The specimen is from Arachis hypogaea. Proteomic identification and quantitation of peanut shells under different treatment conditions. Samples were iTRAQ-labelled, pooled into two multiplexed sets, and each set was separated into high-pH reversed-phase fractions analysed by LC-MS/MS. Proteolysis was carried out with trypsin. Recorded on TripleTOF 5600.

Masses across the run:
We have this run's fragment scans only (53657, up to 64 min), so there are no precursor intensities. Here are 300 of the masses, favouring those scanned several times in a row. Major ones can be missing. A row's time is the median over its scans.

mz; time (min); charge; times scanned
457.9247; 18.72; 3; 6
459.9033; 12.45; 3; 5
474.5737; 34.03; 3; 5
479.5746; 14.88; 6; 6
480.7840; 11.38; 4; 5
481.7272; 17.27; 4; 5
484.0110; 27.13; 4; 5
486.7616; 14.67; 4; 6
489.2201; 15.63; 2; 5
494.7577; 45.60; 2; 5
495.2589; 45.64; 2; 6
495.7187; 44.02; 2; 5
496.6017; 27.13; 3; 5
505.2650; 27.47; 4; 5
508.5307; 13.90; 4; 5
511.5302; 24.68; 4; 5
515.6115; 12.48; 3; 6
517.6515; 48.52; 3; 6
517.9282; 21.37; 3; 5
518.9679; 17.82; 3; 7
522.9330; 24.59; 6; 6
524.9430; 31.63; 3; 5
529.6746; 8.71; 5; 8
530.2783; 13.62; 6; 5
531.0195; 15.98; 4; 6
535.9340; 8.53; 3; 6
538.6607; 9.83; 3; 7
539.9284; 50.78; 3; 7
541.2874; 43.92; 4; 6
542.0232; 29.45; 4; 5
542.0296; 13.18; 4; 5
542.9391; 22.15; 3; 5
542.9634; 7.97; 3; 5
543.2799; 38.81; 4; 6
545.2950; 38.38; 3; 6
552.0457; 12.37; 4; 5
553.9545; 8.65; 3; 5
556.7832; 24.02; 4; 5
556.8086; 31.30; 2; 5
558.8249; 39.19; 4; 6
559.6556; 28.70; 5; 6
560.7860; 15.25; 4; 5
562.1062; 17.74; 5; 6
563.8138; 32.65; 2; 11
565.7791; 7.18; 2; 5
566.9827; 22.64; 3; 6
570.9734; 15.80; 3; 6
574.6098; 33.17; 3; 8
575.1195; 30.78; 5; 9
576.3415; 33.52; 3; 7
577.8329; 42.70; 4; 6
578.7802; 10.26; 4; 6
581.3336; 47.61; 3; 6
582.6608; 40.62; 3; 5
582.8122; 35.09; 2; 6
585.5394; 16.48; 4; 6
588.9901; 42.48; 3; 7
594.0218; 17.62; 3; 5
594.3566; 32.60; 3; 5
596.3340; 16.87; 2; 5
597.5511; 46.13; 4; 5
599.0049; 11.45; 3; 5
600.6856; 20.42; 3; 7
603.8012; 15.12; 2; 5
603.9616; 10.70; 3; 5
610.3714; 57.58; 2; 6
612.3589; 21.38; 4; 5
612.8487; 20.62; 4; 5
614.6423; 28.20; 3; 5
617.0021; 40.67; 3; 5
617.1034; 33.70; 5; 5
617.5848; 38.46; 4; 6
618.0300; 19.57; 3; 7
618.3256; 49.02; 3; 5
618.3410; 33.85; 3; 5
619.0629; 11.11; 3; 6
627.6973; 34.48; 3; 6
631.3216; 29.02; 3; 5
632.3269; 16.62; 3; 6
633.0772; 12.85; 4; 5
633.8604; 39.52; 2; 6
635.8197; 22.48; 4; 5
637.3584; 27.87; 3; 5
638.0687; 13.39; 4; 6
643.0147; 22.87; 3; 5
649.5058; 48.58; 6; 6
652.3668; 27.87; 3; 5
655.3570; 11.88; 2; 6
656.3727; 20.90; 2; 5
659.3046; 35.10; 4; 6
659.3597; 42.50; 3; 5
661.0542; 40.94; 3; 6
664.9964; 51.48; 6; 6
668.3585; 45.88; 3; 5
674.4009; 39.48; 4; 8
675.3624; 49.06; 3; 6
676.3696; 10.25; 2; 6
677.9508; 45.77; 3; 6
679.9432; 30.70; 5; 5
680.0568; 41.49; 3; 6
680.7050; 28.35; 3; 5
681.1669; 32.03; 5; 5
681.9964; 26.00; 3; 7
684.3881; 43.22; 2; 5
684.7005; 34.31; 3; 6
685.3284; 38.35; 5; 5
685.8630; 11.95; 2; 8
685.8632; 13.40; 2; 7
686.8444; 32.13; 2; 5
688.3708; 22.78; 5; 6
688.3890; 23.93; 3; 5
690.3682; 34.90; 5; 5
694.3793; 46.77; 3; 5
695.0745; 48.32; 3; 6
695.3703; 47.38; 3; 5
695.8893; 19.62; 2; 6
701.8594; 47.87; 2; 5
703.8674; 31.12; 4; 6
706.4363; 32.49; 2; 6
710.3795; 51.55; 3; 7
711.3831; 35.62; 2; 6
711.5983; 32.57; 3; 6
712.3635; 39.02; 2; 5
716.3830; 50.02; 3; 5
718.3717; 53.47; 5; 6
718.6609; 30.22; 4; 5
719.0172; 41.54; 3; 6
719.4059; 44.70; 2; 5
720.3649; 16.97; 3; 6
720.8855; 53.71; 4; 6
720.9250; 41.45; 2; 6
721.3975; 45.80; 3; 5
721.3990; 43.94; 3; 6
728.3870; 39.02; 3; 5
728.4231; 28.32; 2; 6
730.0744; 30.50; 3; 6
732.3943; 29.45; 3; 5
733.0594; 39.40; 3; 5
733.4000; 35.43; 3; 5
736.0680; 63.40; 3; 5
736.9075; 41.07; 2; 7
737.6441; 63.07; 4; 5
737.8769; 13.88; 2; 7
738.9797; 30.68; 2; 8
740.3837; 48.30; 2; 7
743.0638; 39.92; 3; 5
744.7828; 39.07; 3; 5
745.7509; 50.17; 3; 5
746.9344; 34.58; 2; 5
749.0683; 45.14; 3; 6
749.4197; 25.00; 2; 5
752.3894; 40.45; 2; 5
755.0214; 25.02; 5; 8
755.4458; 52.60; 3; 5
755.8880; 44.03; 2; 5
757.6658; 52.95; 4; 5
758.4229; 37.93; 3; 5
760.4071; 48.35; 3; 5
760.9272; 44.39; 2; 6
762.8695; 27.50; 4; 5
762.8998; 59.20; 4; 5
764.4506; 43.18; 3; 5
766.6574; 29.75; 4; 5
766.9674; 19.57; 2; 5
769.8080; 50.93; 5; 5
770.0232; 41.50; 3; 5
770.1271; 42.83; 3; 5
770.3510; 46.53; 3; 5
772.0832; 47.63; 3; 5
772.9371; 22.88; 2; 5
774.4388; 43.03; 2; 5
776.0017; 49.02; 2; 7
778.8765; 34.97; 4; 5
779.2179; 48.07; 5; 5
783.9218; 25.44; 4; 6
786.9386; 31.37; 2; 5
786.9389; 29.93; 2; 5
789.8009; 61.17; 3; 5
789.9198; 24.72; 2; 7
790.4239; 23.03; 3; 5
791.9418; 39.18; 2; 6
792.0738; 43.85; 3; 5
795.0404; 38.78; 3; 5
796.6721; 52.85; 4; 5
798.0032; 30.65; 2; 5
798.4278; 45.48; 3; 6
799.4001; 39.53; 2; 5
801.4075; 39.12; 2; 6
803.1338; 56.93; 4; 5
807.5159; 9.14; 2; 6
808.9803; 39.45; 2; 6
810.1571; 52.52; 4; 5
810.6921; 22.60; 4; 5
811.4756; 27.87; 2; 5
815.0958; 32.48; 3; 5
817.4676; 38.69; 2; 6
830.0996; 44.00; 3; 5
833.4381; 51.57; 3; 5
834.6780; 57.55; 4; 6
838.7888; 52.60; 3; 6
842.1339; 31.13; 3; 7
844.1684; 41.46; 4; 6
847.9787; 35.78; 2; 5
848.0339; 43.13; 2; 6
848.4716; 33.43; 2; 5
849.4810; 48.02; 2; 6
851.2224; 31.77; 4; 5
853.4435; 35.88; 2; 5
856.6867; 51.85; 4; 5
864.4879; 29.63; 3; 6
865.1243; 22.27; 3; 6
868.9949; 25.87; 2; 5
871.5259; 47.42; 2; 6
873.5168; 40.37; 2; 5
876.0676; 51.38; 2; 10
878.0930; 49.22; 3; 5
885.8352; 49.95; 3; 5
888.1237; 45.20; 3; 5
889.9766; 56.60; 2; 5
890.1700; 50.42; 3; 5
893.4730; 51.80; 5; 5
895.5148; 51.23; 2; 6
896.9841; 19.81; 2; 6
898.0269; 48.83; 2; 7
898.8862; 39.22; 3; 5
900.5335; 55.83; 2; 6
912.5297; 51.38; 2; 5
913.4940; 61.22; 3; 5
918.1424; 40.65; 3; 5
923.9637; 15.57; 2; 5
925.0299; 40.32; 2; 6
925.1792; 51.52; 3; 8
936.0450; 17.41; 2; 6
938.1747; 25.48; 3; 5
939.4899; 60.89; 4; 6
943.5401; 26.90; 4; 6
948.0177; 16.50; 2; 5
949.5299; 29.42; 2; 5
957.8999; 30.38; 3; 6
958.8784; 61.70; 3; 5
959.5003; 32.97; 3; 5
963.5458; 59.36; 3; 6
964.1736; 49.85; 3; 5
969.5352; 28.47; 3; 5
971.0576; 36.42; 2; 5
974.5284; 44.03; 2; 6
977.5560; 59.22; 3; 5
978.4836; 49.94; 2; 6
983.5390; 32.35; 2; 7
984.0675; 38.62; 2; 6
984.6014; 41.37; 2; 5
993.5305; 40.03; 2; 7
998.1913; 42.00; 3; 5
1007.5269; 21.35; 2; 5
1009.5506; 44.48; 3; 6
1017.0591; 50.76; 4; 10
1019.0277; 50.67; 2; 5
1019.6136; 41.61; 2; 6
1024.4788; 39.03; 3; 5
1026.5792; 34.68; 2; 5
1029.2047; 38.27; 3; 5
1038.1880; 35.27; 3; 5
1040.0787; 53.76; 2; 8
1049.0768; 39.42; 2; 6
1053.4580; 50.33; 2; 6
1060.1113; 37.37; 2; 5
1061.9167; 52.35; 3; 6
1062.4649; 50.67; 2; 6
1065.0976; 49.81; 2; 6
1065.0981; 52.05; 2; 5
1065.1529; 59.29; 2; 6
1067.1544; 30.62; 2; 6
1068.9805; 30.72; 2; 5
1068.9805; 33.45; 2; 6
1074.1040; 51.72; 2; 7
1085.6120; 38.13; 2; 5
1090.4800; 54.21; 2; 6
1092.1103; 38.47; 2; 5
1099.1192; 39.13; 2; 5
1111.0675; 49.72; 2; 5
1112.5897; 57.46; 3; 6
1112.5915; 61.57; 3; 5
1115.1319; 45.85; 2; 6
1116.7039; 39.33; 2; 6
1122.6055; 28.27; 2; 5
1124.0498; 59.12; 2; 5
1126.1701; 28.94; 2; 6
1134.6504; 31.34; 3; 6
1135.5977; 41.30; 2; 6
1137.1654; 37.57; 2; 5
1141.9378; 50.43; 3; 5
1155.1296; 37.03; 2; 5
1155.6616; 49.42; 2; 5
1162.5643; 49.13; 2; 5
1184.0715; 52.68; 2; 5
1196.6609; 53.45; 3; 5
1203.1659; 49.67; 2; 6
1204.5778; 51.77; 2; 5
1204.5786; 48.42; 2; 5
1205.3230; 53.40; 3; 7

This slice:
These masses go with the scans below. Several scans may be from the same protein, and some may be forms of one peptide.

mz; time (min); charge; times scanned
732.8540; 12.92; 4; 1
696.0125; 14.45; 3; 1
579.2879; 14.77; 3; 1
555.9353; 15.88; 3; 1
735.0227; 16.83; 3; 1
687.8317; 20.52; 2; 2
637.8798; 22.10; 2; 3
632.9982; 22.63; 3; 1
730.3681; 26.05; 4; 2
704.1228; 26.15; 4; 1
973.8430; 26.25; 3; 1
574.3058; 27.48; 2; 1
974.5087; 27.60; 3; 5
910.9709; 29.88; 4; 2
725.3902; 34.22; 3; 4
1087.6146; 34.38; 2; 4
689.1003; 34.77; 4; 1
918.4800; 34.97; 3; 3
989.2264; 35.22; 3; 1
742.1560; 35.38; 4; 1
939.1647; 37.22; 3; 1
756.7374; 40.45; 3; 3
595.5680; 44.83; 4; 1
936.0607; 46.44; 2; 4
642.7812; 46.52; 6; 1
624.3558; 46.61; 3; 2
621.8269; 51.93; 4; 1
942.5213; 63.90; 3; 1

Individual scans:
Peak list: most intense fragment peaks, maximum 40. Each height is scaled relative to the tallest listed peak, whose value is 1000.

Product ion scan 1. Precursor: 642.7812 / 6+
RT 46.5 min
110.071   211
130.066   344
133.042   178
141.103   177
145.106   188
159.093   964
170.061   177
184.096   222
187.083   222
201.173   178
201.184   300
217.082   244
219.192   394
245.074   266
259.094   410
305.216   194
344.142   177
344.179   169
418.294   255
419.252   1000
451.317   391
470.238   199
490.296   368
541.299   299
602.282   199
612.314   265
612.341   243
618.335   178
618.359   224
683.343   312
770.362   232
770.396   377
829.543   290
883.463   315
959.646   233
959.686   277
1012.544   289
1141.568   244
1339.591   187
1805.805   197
Ion assignments: y4+ 470.238; y6+ 612.314; y8+ 770.396; y9+ 883.463; y11+ 1141.568; b1+ 419.252; b2+ 490.296; b3+ 618.359; b9+ 1339.591; imm. H 110.071; imm. W 159.093; tag ion 305.216
Leading candidate: [iTRAQ8plex]-NAQETC[Carbamidomethyl]SEDPASGEC[Carbamidomethyl]VAAWDEVEELSAAASHAR, probability 0.90
Protein: CP12 domain-containing protein (Ahy_A06g027114, A0A445CMN8)

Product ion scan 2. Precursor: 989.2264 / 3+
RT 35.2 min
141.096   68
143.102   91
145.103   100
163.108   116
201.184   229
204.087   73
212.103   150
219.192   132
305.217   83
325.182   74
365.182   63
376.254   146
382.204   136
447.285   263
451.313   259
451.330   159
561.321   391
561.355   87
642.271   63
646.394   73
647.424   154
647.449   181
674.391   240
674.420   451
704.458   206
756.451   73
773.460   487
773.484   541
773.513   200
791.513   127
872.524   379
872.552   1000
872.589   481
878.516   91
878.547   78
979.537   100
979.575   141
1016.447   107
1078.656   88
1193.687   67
Ion assignments: y1+ 451.313; y3+ 647.449; y4+ 704.458; y6+ 878.516; y7+ 979.575; y8+ 1078.656; y9+ 1193.687; b1+ 376.254; b2+ 447.285; b3+ 561.321; b4+ 674.420; b5+ 773.484; b6+ 872.552; b5-NH3+ 756.451; internal PN 212.103
Leading candidate: [iTRAQ8plex]-AANLVVPNLGMEATSDVTSSGPVK[iTRAQ8plex], probability 0.99
Protein: Pru domain-containing protein (Ahy_B03g064552, A0A444ZZT1)

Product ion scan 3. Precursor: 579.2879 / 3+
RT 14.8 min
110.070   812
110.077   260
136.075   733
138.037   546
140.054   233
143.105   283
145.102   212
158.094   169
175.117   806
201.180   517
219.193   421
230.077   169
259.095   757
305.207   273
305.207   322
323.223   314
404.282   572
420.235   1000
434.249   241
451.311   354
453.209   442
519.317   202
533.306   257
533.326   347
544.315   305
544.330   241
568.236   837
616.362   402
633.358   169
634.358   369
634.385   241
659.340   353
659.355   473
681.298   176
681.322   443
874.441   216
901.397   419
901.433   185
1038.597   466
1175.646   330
Ion assignments: y1+ 175.117; y3+ 453.209; y4+ 568.236; y5+ 681.322; y7+ 901.397; b1+ 404.282; b2+ 519.317; b3+ 633.358; y1-NH3+ 158.094; b6-H2O+ 874.441; imm. Y 136.075
Leading candidate: [iTRAQ8plex]-VN[Deamidated]NTTGYIDYDR, probability 0.85; or [iTRAQ8plex]-VNN[Deamidated]TTGYIDYDR, probability 0.15
The peaks do not settle the modification site.
Protein: Serine hydroxymethyltransferase (Ahy_B03g061764, A0A444ZRW6)

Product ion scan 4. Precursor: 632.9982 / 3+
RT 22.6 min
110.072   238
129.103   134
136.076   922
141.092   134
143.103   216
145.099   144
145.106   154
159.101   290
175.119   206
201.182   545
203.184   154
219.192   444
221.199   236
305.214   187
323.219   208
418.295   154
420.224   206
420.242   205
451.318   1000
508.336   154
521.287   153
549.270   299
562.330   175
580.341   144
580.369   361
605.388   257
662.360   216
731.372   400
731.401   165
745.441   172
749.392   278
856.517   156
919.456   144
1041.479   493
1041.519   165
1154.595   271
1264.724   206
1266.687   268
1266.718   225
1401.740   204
Ion assignments: y1+ 451.318; y2+ 580.369; y4+ 856.517; b1+ 420.242; b3+ 662.360; b4+ 749.392; b6+ 1041.519; b7+ 1154.595; b4-H2O+ 731.401; a2+ 521.287; imm. Y 136.076; tag ion 305.214
Leading candidate: [iTRAQ8plex]-DELSYELYEK[iTRAQ8plex], probability 0.99
Protein: Exocyst complex component SEC5 (Ahy_B09g099205, A0A444XT48)

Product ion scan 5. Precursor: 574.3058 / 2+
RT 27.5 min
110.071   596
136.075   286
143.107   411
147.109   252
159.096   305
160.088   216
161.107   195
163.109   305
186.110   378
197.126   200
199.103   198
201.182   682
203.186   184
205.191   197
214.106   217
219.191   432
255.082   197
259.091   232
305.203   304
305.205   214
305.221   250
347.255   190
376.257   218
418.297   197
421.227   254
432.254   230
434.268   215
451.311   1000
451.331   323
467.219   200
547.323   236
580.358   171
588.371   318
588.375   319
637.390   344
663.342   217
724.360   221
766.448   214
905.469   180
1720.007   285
Ion assignments: no ion series assigned
Leading candidate: no confident match

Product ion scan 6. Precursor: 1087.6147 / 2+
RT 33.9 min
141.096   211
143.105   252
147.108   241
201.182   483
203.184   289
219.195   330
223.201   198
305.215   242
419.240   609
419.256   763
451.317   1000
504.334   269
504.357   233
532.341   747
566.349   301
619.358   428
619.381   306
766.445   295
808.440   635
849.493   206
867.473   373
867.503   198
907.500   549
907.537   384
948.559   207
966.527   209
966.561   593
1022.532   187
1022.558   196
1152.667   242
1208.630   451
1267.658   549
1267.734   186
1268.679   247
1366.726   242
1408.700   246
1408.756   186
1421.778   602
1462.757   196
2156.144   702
Ion assignments: y1+ 451.317; y2+ 566.349; y5+ 808.440; y6+ 907.500; y7+ 1022.532; y8+ 1208.630; y10+ 1408.756; b1+ 419.256; b2+ 532.341; b3+ 619.381; b4+ 766.445; b5+ 867.473; b6+ 966.561; b8+ 1267.658; b9+ 1366.726; b5-H2O+ 849.493; b6-H2O+ 948.559; b11-H2O+ 1462.757; tag ion 305.215
Leading candidate: [iTRAQ8plex]-NISFTVWDVGGQDK[iTRAQ8plex], probability 0.99
Protein: ADP-ribosylation factor (Ahy_B09g096084, A0A444XI55)

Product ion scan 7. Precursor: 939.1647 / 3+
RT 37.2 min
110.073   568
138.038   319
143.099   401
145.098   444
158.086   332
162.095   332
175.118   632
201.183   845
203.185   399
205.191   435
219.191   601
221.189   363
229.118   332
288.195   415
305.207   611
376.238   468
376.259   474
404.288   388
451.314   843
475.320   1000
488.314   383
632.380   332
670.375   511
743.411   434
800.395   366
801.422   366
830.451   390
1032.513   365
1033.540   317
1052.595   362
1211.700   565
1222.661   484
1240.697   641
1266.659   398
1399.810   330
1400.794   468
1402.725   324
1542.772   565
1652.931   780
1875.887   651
Ion assignments: y1+ 175.118; y6+ 632.380; y13+ 1402.725; b2+ 475.320; b4+ 743.411; b5+ 830.451; b9+ 1266.659; b11+ 1542.772; imm. H 110.073
Leading candidate: [iTRAQ8plex]-AVMHSHLADFELQGVDELSSVAR, probability 0.90
Protein: Phytochrome (phyB, A0A109NWZ2)

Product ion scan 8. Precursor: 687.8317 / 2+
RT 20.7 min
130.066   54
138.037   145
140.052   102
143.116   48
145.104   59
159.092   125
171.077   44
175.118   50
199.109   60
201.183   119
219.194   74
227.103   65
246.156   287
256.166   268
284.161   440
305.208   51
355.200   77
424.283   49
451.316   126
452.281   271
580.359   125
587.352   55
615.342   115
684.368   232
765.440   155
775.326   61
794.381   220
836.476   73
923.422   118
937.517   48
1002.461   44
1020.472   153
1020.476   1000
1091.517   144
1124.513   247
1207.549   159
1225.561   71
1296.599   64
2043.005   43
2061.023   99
Ion assignments: y1+ 175.118; y2+ 246.156; y7+ 794.381; y8+ 923.422; y9+ 1020.476; y10+ 1091.517; b2+ 171.077; b3+ 284.161; b4+ 355.200; y9-H2O+ 1002.461; a3+ 256.166; internal PE-CO 199.109; internal PE 227.103
Leading candidate: [Acetyl]-AGLAPEGTQFDAR, probability 0.99
Protein: RNA helicase (Ahy_B09g095296, A0A444XDG9)

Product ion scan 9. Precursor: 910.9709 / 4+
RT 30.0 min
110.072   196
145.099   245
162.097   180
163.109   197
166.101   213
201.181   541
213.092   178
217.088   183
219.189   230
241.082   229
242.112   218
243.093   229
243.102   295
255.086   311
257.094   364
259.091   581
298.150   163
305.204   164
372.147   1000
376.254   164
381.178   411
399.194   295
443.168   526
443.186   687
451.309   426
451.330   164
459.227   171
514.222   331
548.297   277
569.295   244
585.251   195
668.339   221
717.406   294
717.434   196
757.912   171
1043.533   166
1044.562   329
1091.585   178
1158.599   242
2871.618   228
Ion assignments: y3+ 717.406; y6+ 1044.562; y7+ 1158.599; y11++ 757.912; y18++ 1091.585; b2+ 243.102; b3+ 372.147; b4+ 443.186; b5+ 514.222; b6+ 585.251; internal PAETVA 569.295; imm. H 110.072
Leading candidate: [Acetyl]-AEEAAASETSATVAQPAETVAVVGTVNPTEHEK[iTRAQ8plex], probability 0.90
Protein: Tetratricopeptide SHNi-TPR domain-containing protein (Ahy_Scaffold1g106863, A0A444WST1)

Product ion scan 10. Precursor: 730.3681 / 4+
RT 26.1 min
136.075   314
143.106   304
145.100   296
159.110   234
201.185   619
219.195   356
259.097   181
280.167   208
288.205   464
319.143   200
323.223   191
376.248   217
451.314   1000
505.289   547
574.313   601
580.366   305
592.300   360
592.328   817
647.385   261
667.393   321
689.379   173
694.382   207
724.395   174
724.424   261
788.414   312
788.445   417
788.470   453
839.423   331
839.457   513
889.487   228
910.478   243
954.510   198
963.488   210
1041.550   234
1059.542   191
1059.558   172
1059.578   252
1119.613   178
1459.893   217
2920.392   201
Ion assignments: y1+ 451.314; y2+ 580.366; y3+ 667.393; y4+ 724.424; b1+ 376.248; b2+ 505.289; b3+ 592.328; b4+ 689.379; b5+ 788.445; b6+ 889.487; b3-H2O+ 574.313; b8-H2O+ 1059.558
Leading candidate: [iTRAQ8plex]-AESPVTTSVGNFVAEDTANGSEK[iTRAQ8plex], probability 0.90
Protein: Sec16 Sec23-binding domain-containing protein (Ahy_A03g016018, A0A445E1Z9)

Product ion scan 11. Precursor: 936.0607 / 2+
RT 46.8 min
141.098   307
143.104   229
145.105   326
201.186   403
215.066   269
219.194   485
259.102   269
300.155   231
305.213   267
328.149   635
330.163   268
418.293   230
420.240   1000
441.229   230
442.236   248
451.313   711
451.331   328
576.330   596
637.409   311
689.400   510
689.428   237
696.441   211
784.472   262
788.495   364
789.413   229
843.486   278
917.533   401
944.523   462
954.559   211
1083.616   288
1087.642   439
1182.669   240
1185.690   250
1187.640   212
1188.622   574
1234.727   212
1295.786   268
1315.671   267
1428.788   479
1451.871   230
Ion assignments: y1+ 451.313; y2+ 637.409; y3+ 784.472; y5+ 954.559; y6+ 1083.616; y7+ 1182.669; y8+ 1295.786; y10+ 1451.871; b1+ 420.240; b3+ 576.330; b4+ 689.428; b5+ 788.495; b6+ 917.533; b8+ 1087.642; b9+ 1234.727; y9-NH3++ 689.400; internal EGL 300.155; tag ion 305.213
Leading candidate: [iTRAQ8plex]-DGVLVEGLFWK[iTRAQ8plex], probability 0.99
Protein: Signal peptidase complex subunit 2 (Ahy_B07g087867, A0A444YD49)

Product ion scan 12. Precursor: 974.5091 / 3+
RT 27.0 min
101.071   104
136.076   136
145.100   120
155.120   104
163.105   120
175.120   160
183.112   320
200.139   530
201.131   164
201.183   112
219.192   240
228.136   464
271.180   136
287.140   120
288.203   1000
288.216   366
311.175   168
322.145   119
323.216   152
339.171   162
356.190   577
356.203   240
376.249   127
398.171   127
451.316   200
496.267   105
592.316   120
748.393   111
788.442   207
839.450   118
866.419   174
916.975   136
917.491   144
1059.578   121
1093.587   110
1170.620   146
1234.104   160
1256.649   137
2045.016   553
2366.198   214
Ion assignments: y1+ 451.316; b1+ 376.249; b3+ 592.316; b5+ 788.442
Leading candidate: [iTRAQ8plex]-AESPVTTSVGNFVAEDTAN[Deamidated]GSEK[iTRAQ8plex] selected as M+2, probability 0.50
Protein: Sec16 Sec23-binding domain-containing protein (Ahy_A03g016018, A0A445E1Z9), if the peptide is right

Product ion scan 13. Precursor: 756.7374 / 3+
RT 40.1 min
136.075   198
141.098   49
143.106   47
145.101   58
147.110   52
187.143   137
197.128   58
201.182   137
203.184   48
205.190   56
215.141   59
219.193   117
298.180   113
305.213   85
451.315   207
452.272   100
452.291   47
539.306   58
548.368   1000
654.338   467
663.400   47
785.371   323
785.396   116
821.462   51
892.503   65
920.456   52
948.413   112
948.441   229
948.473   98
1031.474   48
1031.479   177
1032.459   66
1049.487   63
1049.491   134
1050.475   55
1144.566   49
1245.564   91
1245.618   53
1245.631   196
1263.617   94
Ion assignments: y1+ 451.315; y2+ 548.368; y3+ 663.400; y5+ 821.462; y6+ 892.503; b2+ 539.306; b3+ 654.338; b4+ 785.371; b5+ 948.441; b6+ 1049.491; b8+ 1263.617; b6-H2O+ 1031.479; b7-H2O+ 1144.566; b8-H2O+ 1245.618; imm. Y 136.075; tag ion 305.213
Leading candidate: [iTRAQ8plex]-FSDMYTLTIASADPK[iTRAQ8plex], probability 0.99
Protein: Signal peptidase complex subunit 2 (Ahy_B07g087867, A0A444YD49)

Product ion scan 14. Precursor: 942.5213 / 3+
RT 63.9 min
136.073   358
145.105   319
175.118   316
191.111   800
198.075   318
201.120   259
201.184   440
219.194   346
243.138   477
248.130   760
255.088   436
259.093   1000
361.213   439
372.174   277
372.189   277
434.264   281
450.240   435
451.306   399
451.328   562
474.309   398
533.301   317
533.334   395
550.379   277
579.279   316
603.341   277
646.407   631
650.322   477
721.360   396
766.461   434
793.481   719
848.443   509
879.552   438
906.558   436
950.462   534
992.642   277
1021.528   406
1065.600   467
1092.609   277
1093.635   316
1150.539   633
Ion assignments: y1+ 175.118; y3+ 450.240; y4+ 579.279; y5+ 650.322; y6+ 721.360; y8+ 950.462; y10+ 1150.539; b1+ 434.264; b2+ 533.334; b3+ 646.407; b4+ 793.481; b5+ 906.558; b7+ 1092.609; internal ELE 372.174
Leading candidate: [iTRAQ8plex]-EVLFLGELEEVLEATQAAEFQR, probability 0.99
Protein: Serine/threonine protein phosphatase 2A regulatory subunit (Ahy_A06g028442, A0A445CR03)

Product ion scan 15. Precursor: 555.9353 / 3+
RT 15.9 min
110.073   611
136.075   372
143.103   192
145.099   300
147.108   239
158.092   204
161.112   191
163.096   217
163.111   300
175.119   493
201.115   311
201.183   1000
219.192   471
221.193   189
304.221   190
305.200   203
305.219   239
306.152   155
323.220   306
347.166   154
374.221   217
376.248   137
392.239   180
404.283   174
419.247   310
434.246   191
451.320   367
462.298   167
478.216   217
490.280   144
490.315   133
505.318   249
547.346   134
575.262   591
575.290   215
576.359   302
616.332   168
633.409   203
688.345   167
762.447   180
Ion assignments: y1+ 175.119; b7++ 575.262; y1-NH3+ 158.092; b3-NH3+ 616.332
Leading candidate: [iTRAQ8plex]-GDREEEEEGRR, probability 0.45
Protein: Glycosyl transferase family 28 C-terminal domain-containing protein (Ahy_Scaffold6g107852, A0A444WNQ9), if the peptide is right

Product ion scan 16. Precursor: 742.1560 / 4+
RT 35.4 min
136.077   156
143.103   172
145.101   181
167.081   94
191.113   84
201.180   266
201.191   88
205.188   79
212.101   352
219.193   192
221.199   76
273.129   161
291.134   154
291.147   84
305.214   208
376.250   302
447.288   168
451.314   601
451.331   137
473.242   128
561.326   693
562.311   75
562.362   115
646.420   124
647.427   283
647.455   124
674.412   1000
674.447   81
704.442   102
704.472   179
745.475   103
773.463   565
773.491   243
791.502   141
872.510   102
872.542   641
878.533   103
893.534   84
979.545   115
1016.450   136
The same neutral mass as scan 2, in a different charge state and at about the same time. Recurring here: scan 2's b2+, b3+, b4+, b5+, b6+, y1+, y4+ and y6+.
Ion assignments: y1+ 451.314; y3+ 647.427; y4+ 704.472; y5+ 791.502; y6+ 878.533; b1+ 376.250; b2+ 447.288; b3+ 561.326; b4+ 674.412; b5+ 773.491; b6+ 872.542; a4+ 646.420; tag ion 305.214
Leading candidate: [iTRAQ8plex]-AANLVVPNLGMEATSDVTSSGPVK[iTRAQ8plex], probability 0.90
Protein: Pru domain-containing protein (Ahy_B03g064552, A0A444ZZT1)

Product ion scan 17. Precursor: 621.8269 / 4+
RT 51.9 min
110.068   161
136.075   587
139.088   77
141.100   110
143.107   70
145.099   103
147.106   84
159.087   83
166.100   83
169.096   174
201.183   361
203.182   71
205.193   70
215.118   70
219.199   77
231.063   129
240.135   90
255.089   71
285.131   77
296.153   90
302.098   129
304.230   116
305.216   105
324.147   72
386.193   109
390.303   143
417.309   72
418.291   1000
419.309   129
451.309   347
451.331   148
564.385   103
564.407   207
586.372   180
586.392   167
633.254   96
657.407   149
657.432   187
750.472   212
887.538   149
Ion assignments: y2+ 564.407; y3+ 750.472; y4+ 887.538; b1+ 418.291; b3+ 586.392; b4+ 657.432; a1+ 390.303; internal PA 169.096; internal DD 231.063; internal PAA 240.135; internal HW-CO 296.153; internal DDA 302.098; internal HW 324.147; internal PAAYDD 633.254; imm. H 110.068; imm. Y 136.075; tag ion 305.216
Leading candidate: [iTRAQ8plex]-LPAAYDDAVETFHWIK[iTRAQ8plex], probability 0.90
Protein: Alpha/beta hydrolase fold-3 domain-containing protein (Ahy_A05g022089, A0A445CZK4)

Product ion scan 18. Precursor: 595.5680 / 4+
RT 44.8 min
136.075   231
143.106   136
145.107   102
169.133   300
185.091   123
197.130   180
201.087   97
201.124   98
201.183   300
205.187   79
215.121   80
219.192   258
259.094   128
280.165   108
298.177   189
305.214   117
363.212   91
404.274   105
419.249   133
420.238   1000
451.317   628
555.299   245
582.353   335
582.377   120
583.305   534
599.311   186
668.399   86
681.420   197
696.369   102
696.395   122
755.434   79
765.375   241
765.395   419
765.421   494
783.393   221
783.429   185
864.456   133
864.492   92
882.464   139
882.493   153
Ion assignments: y1+ 451.317; y2+ 582.353; y3+ 681.420; b1+ 420.238; b2+ 583.305; b3+ 696.395; b4+ 783.429; b5+ 882.493; b4-H2O+ 765.421; b5-H2O+ 864.492; a2+ 555.299; a3+ 668.399; internal VP-CO 169.133; internal VP 197.130; internal AE 201.087; internal LS 201.124; internal PVT-H2O 280.165; internal PVT 298.177; imm. Y 136.075; tag ion 305.214
Leading candidate: [iTRAQ8plex]-DYLSVPVTTAEFAVMK[iTRAQ8plex], probability 0.99
Protein: Uncharacterized protein (Ahy_B06g081343, A0A444YKS3)

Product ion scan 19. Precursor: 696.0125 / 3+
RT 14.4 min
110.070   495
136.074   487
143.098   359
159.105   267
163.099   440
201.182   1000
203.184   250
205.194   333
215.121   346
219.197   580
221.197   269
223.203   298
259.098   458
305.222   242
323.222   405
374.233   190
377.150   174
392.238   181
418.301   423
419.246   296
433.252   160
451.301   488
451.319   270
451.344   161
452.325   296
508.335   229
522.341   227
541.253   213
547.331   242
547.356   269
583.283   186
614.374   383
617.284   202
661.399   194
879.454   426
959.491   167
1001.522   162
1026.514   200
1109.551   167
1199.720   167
Ion assignments: y1+ 451.319; y2+ 614.374; y5+ 959.491; b1+ 418.301; b2+ 547.331; b5+ 879.454; imm. Y 136.074
Leading candidate: [iTRAQ8plex]-LEMSNM[Oxidation]TSEEYK[iTRAQ8plex], probability 0.95
Protein: anthranilate synthase (Ahy_B09g099660, A0A444XUC6)

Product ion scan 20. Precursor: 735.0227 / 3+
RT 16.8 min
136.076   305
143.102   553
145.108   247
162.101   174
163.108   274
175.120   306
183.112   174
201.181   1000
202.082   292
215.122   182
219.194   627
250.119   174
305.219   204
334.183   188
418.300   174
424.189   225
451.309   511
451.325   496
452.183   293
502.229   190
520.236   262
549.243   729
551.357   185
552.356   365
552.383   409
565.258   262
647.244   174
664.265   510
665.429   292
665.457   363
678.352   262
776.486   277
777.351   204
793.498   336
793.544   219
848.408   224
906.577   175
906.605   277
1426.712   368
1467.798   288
Ion assignments: y1+ 175.120; y5+ 549.243; y6+ 664.265; y7+ 777.351; y8+ 848.408; b1+ 418.300; b9++ 678.352; b10+ 1426.712; y6-NH3+ 647.244; imm. Y 136.076
Leading candidate: [iTRAQ8plex]-LDRYSSAEEALN[Deamidated]GGMER, probability 0.75
Protein: anthranilate synthase (Ahy_B09g099660, A0A444XUC6), if the peptide is right

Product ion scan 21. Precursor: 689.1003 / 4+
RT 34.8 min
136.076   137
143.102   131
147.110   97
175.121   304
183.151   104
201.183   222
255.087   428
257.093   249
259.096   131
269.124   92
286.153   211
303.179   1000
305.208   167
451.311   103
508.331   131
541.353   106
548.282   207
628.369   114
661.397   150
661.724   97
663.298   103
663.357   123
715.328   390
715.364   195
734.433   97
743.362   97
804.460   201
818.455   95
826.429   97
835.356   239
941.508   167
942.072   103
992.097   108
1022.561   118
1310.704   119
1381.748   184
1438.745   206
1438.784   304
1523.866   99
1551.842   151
Ion assignments: y1+ 175.121; y2+ 303.179; y6+ 715.328; b4+ 804.460; b5+ 941.508; b9+ 1310.704; b10+ 1381.748; b11+ 1438.784; b12+ 1551.842; y2-NH3+ 286.153; a12+ 1523.866
Leading candidate: [iTRAQ8plex]-EWIAHLQAGAGIVADSDPADEQR, probability 0.90
Protein: anthranilate synthase (Ahy_B09g099660, A0A444XUC6)

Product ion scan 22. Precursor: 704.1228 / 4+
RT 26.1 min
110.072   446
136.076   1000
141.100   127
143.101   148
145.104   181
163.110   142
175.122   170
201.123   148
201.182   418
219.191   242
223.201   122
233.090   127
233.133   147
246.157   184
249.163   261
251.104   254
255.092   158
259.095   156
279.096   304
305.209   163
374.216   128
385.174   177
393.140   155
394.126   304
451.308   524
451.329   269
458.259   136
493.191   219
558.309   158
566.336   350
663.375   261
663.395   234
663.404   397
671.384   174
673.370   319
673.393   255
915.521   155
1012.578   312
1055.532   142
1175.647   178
Ion assignments: y1+ 175.122; y5+ 558.309; y6+ 671.384; y10+ 1055.532; b3+ 673.393; b5+ 915.521; b5++ 458.259; b6+ 1012.578; b7+ 1175.647; b9++ 673.370; internal PATD 385.174; imm. H 110.072; imm. Y 136.076
Leading candidate: [iTRAQ8plex]-RPDLEPYIGLHYPATDIPQASR, probability 0.90
Protein: Phytochrome (phyB, A0A109NWZ2)

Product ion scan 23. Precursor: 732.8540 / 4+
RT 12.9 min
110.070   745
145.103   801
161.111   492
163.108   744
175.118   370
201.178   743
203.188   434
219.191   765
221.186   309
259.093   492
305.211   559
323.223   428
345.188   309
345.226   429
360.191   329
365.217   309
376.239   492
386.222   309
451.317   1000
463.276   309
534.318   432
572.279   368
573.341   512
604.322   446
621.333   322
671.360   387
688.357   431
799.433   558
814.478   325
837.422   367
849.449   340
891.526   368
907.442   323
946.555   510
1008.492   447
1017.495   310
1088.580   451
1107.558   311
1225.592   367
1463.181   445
Ion assignments: y1+ 175.118; y3+ 345.226; y5+ 573.341; y6+ 688.357; y10+ 1088.580; b2+ 463.276; b3+ 534.318; b5+ 799.433; imm. H 110.070; tag ion 305.211
Leading candidate: [iTRAQ8plex]-GTAHQVDENQMSTHATEVDVEGIR, probability 0.90
Protein: THO complex subunit 1 (Ahy_A01g002775, A0A445ERD7)

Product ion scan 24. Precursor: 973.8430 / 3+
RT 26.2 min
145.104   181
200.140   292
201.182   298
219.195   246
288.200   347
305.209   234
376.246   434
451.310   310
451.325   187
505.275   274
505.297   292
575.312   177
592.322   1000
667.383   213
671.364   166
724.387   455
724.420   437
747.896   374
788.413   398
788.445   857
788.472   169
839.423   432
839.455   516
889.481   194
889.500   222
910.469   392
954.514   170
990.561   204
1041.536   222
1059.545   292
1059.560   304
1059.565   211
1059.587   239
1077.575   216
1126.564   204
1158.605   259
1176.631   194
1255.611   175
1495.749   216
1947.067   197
Against scan 10, the neutral mass is about 1.06 Da heavier. Shared peaks include that scan's b1+, b2+, b3+, b5+, b6+, y1+, y3+ and y4+.
Ion assignments: y1+ 451.325; y3+ 667.383; y4+ 724.420; y5+ 839.455; y6+ 910.469; y8+ 1126.564; y9+ 1255.611; b1+ 376.246; b2+ 505.297; b3+ 592.322; b5+ 788.445; b6+ 889.500; b8+ 1077.575; b9+ 1176.631; b4-H2O+ 671.364; b8-H2O+ 1059.560
Leading candidate: [iTRAQ8plex]-AESPVTTSVGNFVAEDTAN[Deamidated]GSEK[iTRAQ8plex], probability 0.90
Protein: Sec16 Sec23-binding domain-containing protein (Ahy_A03g016018, A0A445E1Z9)

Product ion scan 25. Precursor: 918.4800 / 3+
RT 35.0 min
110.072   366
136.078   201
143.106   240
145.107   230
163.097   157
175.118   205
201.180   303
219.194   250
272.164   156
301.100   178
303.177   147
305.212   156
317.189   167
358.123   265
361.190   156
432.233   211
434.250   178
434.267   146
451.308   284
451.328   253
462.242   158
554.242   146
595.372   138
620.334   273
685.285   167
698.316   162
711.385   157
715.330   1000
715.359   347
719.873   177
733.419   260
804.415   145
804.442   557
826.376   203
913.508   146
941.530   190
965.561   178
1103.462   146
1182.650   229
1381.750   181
Same neutral mass as scan 21, in a different charge state and at about the same time. Recurring here: that scan's b4+, b5+, b10+, y1+, y2+ and y6+.
Ion assignments: y1+ 175.118; y2+ 303.177; y6+ 715.330; y10+ 1103.462; b1+ 434.250; b2+ 620.334; b3+ 733.419; b4+ 804.442; b5+ 941.530; b7+ 1182.650; b10+ 1381.750; y6-NH3+ 698.316; b11-NH3++ 711.385; imm. H 110.072; tag ion 305.212
Leading candidate: [iTRAQ8plex]-EWIAHLQAGAGIVADSDPADEQR, probability 0.99
Protein: anthranilate synthase (Ahy_B09g099660, A0A444XUC6)

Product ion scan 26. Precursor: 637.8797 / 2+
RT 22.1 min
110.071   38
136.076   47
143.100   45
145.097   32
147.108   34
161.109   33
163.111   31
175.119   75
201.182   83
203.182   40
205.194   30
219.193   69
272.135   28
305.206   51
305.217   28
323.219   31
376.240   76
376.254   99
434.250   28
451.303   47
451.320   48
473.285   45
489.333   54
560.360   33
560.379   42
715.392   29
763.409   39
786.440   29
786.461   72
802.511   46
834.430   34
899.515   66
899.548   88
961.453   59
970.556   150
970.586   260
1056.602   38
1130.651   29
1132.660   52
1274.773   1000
Ion assignments: y1+ 175.119; y4+ 473.285; y7+ 786.440; y8+ 899.515; b1+ 376.254; b2+ 489.333; b3+ 560.379; b5+ 802.511; y2-NH3+ 272.135; prec+ 1274.773
Leading candidate: [iTRAQ8plex]-ALALELANR, probability 0.99
Protein: NADPH-dependent pterin aldehyde reductase (DS421_19g654290, A0A6B9VA96)

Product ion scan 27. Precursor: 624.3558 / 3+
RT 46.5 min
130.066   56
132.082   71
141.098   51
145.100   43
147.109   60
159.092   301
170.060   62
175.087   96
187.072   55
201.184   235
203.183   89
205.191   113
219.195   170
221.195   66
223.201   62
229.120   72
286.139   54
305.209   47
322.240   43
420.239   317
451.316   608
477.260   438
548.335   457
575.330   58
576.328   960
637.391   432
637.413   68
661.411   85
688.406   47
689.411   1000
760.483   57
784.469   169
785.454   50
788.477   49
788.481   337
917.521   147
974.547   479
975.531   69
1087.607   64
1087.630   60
The same neutral mass as scan 11, in a different charge state and at about the same time. Recurring here: scan 11's b1+, b3+, b4+, b5+, b6+, b8+, y1+ and y3+.
Ion assignments: y1+ 451.316; y2+ 637.391; y3+ 784.469; b1+ 420.239; b2+ 477.260; b3+ 576.328; b4+ 689.411; b5+ 788.481; b6+ 917.521; b7+ 974.547; b8+ 1087.630; a3+ 548.335; a5+ 760.483; internal EG 187.072; internal VE 229.120; internal VEG 286.139; imm. W 159.092; tag ion 305.209
Leading candidate: [iTRAQ8plex]-DGVLVEGLFWK[iTRAQ8plex], probability 0.99
Protein: Signal peptidase complex subunit 2 (Ahy_B07g087867, A0A444YD49)

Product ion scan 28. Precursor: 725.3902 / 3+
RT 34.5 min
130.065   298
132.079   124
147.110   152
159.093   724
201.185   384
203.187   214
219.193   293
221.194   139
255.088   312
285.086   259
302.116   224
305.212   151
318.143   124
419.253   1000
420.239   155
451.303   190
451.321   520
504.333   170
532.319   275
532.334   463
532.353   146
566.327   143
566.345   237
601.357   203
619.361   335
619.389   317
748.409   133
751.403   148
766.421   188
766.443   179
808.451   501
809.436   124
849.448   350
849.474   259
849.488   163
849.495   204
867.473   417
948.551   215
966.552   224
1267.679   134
The same neutral mass as scan 6, in a different charge state. The peaks in common include scan 6's b2+, b4+, b5+, b6+, b8+, y1+, y2+ and y5+.
Ion assignments: y1+ 451.321; y2+ 566.345; y5+ 808.451; b1+ 419.253; b2+ 532.334; b3+ 619.361; b4+ 766.443; b5+ 867.473; b6+ 966.552; b8+ 1267.679; b3-H2O+ 601.357; b5-H2O+ 849.474; b6-H2O+ 948.551; internal WD 302.116; imm. W 159.093; tag ion 305.212
Leading candidate: [iTRAQ8plex]-NISFTVWDVGGQDK[iTRAQ8plex], probability 0.99
Protein: ADP-ribosylation factor (Ahy_B09g096084, A0A444XI55)

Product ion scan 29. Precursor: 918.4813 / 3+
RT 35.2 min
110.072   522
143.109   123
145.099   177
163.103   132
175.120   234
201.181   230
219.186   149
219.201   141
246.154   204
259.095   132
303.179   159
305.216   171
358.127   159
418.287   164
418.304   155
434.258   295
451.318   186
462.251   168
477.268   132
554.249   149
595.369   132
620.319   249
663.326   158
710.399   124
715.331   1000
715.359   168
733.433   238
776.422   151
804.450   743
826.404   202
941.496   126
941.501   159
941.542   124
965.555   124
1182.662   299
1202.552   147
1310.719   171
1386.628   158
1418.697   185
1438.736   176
The same precursor as scan 25 and at about the same time. Recurring here: that scan's b1+, b4+, b7+, y1+, y2+ and y6+.
Ion assignments: y1+ 175.120; y2+ 303.179; y6+ 715.331; b1+ 434.258; b4+ 804.450; b5+ 941.501; b7+ 1182.662; b9+ 1310.719; b12++ 776.422; b5-H2O++ 462.251; imm. H 110.072; tag ion 305.216
Leading candidate: [iTRAQ8plex]-EWIAHLQAGAGIVADSDPADEQR, probability 0.90
Protein: anthranilate synthase (Ahy_B09g099660, A0A444XUC6)

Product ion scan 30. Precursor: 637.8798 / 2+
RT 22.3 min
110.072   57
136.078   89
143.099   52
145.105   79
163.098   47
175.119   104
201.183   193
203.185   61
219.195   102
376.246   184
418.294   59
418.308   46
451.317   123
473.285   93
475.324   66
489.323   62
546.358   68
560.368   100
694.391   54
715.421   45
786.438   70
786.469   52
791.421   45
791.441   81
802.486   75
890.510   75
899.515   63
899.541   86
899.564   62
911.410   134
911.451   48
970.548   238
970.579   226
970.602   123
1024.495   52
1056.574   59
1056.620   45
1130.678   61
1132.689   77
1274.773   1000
The same precursor as scan 26 and at about the same time. The peaks in common include that scan's b1+, b3+, y1+, y4+ and y7+.
Ion assignments: y1+ 175.119; y4+ 473.285; y6+ 715.421; y7+ 786.438; y8+ 899.541; b1+ 376.246; b3+ 560.368; b5+ 802.486; prec+ 1274.773
Leading candidate: [iTRAQ8plex]-ALALELANR, probability 0.99
Protein: NADPH-dependent pterin aldehyde reductase (DS421_19g654290, A0A6B9VA96)
Likely interfering peptide: [iTRAQ8plex]-IGAMNVISSSSESATR (3+, m/z 638.66): b3+ 546.358; b5+ 791.441; b6+ 890.510; y9+ 911.410; y10+ 1024.495

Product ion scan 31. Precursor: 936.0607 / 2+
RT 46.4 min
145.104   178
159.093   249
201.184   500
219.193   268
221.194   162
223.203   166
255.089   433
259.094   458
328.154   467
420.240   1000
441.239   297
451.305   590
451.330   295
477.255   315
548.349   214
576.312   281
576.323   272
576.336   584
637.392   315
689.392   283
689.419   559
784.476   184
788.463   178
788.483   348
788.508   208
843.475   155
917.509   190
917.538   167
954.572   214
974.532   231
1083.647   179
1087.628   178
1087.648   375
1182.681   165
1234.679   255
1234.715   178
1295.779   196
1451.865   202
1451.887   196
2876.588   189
The same precursor as scan 11 and at about the same time. Shared peaks include that scan's b6+, b8+, b9+, y3+, y5+, y7+, y8+ and y10+.
Ion assignments: y2+ 637.392; y3+ 784.476; y5+ 954.572; y7+ 1182.681; y8+ 1295.779; y10+ 1451.865; b1+ 420.240; b2+ 477.255; b3+ 576.323; b4+ 689.419; b5+ 788.483; b6+ 917.538; b7+ 974.532; b8+ 1087.628; b9+ 1234.715; imm. W 159.093
Leading candidate: [iTRAQ8plex]-DGVLVEGLFWK[iTRAQ8plex], probability 0.99
Protein: Signal peptidase complex subunit 2 (Ahy_B07g087867, A0A444YD49)

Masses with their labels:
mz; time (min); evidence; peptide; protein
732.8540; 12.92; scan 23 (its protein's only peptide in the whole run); [iTRAQ8plex]-GTAHQVDENQMSTHATEVDVEGIR; THO complex subunit 1 (A0A445ERD7) (rests on one peptide)
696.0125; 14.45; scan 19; [iTRAQ8plex]-LEMSNM[Oxidation]TSEEYK[iTRAQ8plex]; anthranilate synthase (A0A444XUC6)
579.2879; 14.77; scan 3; [iTRAQ8plex]-VN[Deamidated]NTTGYIDYDR (site uncertain); Serine hydroxymethyltransferase (A0A444ZRW6)
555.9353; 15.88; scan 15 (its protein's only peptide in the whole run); [iTRAQ8plex]-GDREEEEEGRR (only a guess); Glycosyl transferase family 28 C-terminal domain-containing protein (A0A444WNQ9), if the peptide is right (rests on one peptide)
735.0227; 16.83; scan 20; [iTRAQ8plex]-LDRYSSAEEALN[Deamidated]GGMER (uncertain); anthranilate synthase (A0A444XUC6), if the peptide is right
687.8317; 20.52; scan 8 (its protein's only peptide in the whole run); [Acetyl]-AGLAPEGTQFDAR; RNA helicase (A0A444XDG9) (rests on one peptide)
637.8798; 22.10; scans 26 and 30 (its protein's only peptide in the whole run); [iTRAQ8plex]-ALALELANR; NADPH-dependent pterin aldehyde reductase (A0A6B9VA96) (rests on one peptide)
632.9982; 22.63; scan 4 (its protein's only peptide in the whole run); [iTRAQ8plex]-DELSYELYEK[iTRAQ8plex]; Exocyst complex component SEC5 (A0A444XT48) (rests on one peptide)
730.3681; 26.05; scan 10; [iTRAQ8plex]-AESPVTTSVGNFVAEDTANGSEK[iTRAQ8plex]; Sec16 Sec23-binding domain-containing protein (A0A445E1Z9)
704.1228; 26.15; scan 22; [iTRAQ8plex]-RPDLEPYIGLHYPATDIPQASR; phyB
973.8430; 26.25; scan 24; [iTRAQ8plex]-AESPVTTSVGNFVAEDTAN[Deamidated]GSEK[iTRAQ8plex]; Sec16 Sec23-binding domain-containing protein (A0A445E1Z9)
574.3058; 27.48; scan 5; no label; -
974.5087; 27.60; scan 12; [iTRAQ8plex]-AESPVTTSVGNFVAEDTAN[Deamidated]GSEK[iTRAQ8plex] selected as M+2 (uncertain); Sec16 Sec23-binding domain-containing protein (A0A445E1Z9), if the peptide is right
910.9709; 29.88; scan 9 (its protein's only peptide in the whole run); [Acetyl]-AEEAAASETSATVAQPAETVAVVGTVNPTEHEK[iTRAQ8plex]; Tetratricopeptide SHNi-TPR domain-containing protein (A0A444WST1) (rests on one peptide)
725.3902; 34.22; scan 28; [iTRAQ8plex]-NISFTVWDVGGQDK[iTRAQ8plex]; ADP-ribosylation factor (A0A444XI55)
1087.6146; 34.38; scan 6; [iTRAQ8plex]-NISFTVWDVGGQDK[iTRAQ8plex]; ADP-ribosylation factor (A0A444XI55)
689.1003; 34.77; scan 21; [iTRAQ8plex]-EWIAHLQAGAGIVADSDPADEQR; anthranilate synthase (A0A444XUC6)
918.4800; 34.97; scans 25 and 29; [iTRAQ8plex]-EWIAHLQAGAGIVADSDPADEQR; anthranilate synthase (A0A444XUC6)
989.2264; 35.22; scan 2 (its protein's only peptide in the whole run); [iTRAQ8plex]-AANLVVPNLGMEATSDVTSSGPVK[iTRAQ8plex]; Pru domain-containing protein (A0A444ZZT1) (rests on one peptide)
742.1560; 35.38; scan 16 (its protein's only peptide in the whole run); [iTRAQ8plex]-AANLVVPNLGMEATSDVTSSGPVK[iTRAQ8plex]; Pru domain-containing protein (A0A444ZZT1) (rests on one peptide)
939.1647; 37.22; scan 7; [iTRAQ8plex]-AVMHSHLADFELQGVDELSSVAR; phyB
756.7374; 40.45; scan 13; [iTRAQ8plex]-FSDMYTLTIASADPK[iTRAQ8plex]; Signal peptidase complex subunit 2 (A0A444YD49)
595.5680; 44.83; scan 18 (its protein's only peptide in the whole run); [iTRAQ8plex]-DYLSVPVTTAEFAVMK[iTRAQ8plex]; Uncharacterized protein (A0A444YKS3) (rests on one peptide)
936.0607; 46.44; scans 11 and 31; [iTRAQ8plex]-DGVLVEGLFWK[iTRAQ8plex]; Signal peptidase complex subunit 2 (A0A444YD49)
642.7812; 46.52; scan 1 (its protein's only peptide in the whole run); [iTRAQ8plex]-NAQETC[Carbamidomethyl]SEDPASGEC[Carbamidomethyl]VAAWDEVEELSAAASHAR; CP12 domain-containing protein (A0A445CMN8) (rests on one peptide)
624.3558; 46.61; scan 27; [iTRAQ8plex]-DGVLVEGLFWK[iTRAQ8plex]; Signal peptidase complex subunit 2 (A0A444YD49)
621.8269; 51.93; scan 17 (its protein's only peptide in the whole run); [iTRAQ8plex]-LPAAYDDAVETFHWIK[iTRAQ8plex]; Alpha/beta hydrolase fold-3 domain-containing protein (A0A445CZK4) (rests on one peptide)
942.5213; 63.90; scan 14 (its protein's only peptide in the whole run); [iTRAQ8plex]-EVLFLGELEEVLEATQAAEFQR; Serine/threonine protein phosphatase 2A regulatory subunit (A0A445CR03) (rests on one peptide)

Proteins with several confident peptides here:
- Scans 7 and 22: 2 peptides of Phytochrome (phyB, A0A109NWZ2). These scans cover residues 288-309 and 621-643 of its 1151 residues.
- Scans 11, 13, 27 and 31: 2 peptides of Signal peptidase complex subunit 2 (Ahy_B07g087867, A0A444YD49). These scans cover residues 119-133 and 154-164 of its 181 residues.
- Scans 19, 21, 25 and 29: 2 peptides of anthranilate synthase (Ahy_B09g099660, A0A444XUC6). These scans cover residues 281-292 and 532-554 of its 578 residues. Scan 20 may belong here too.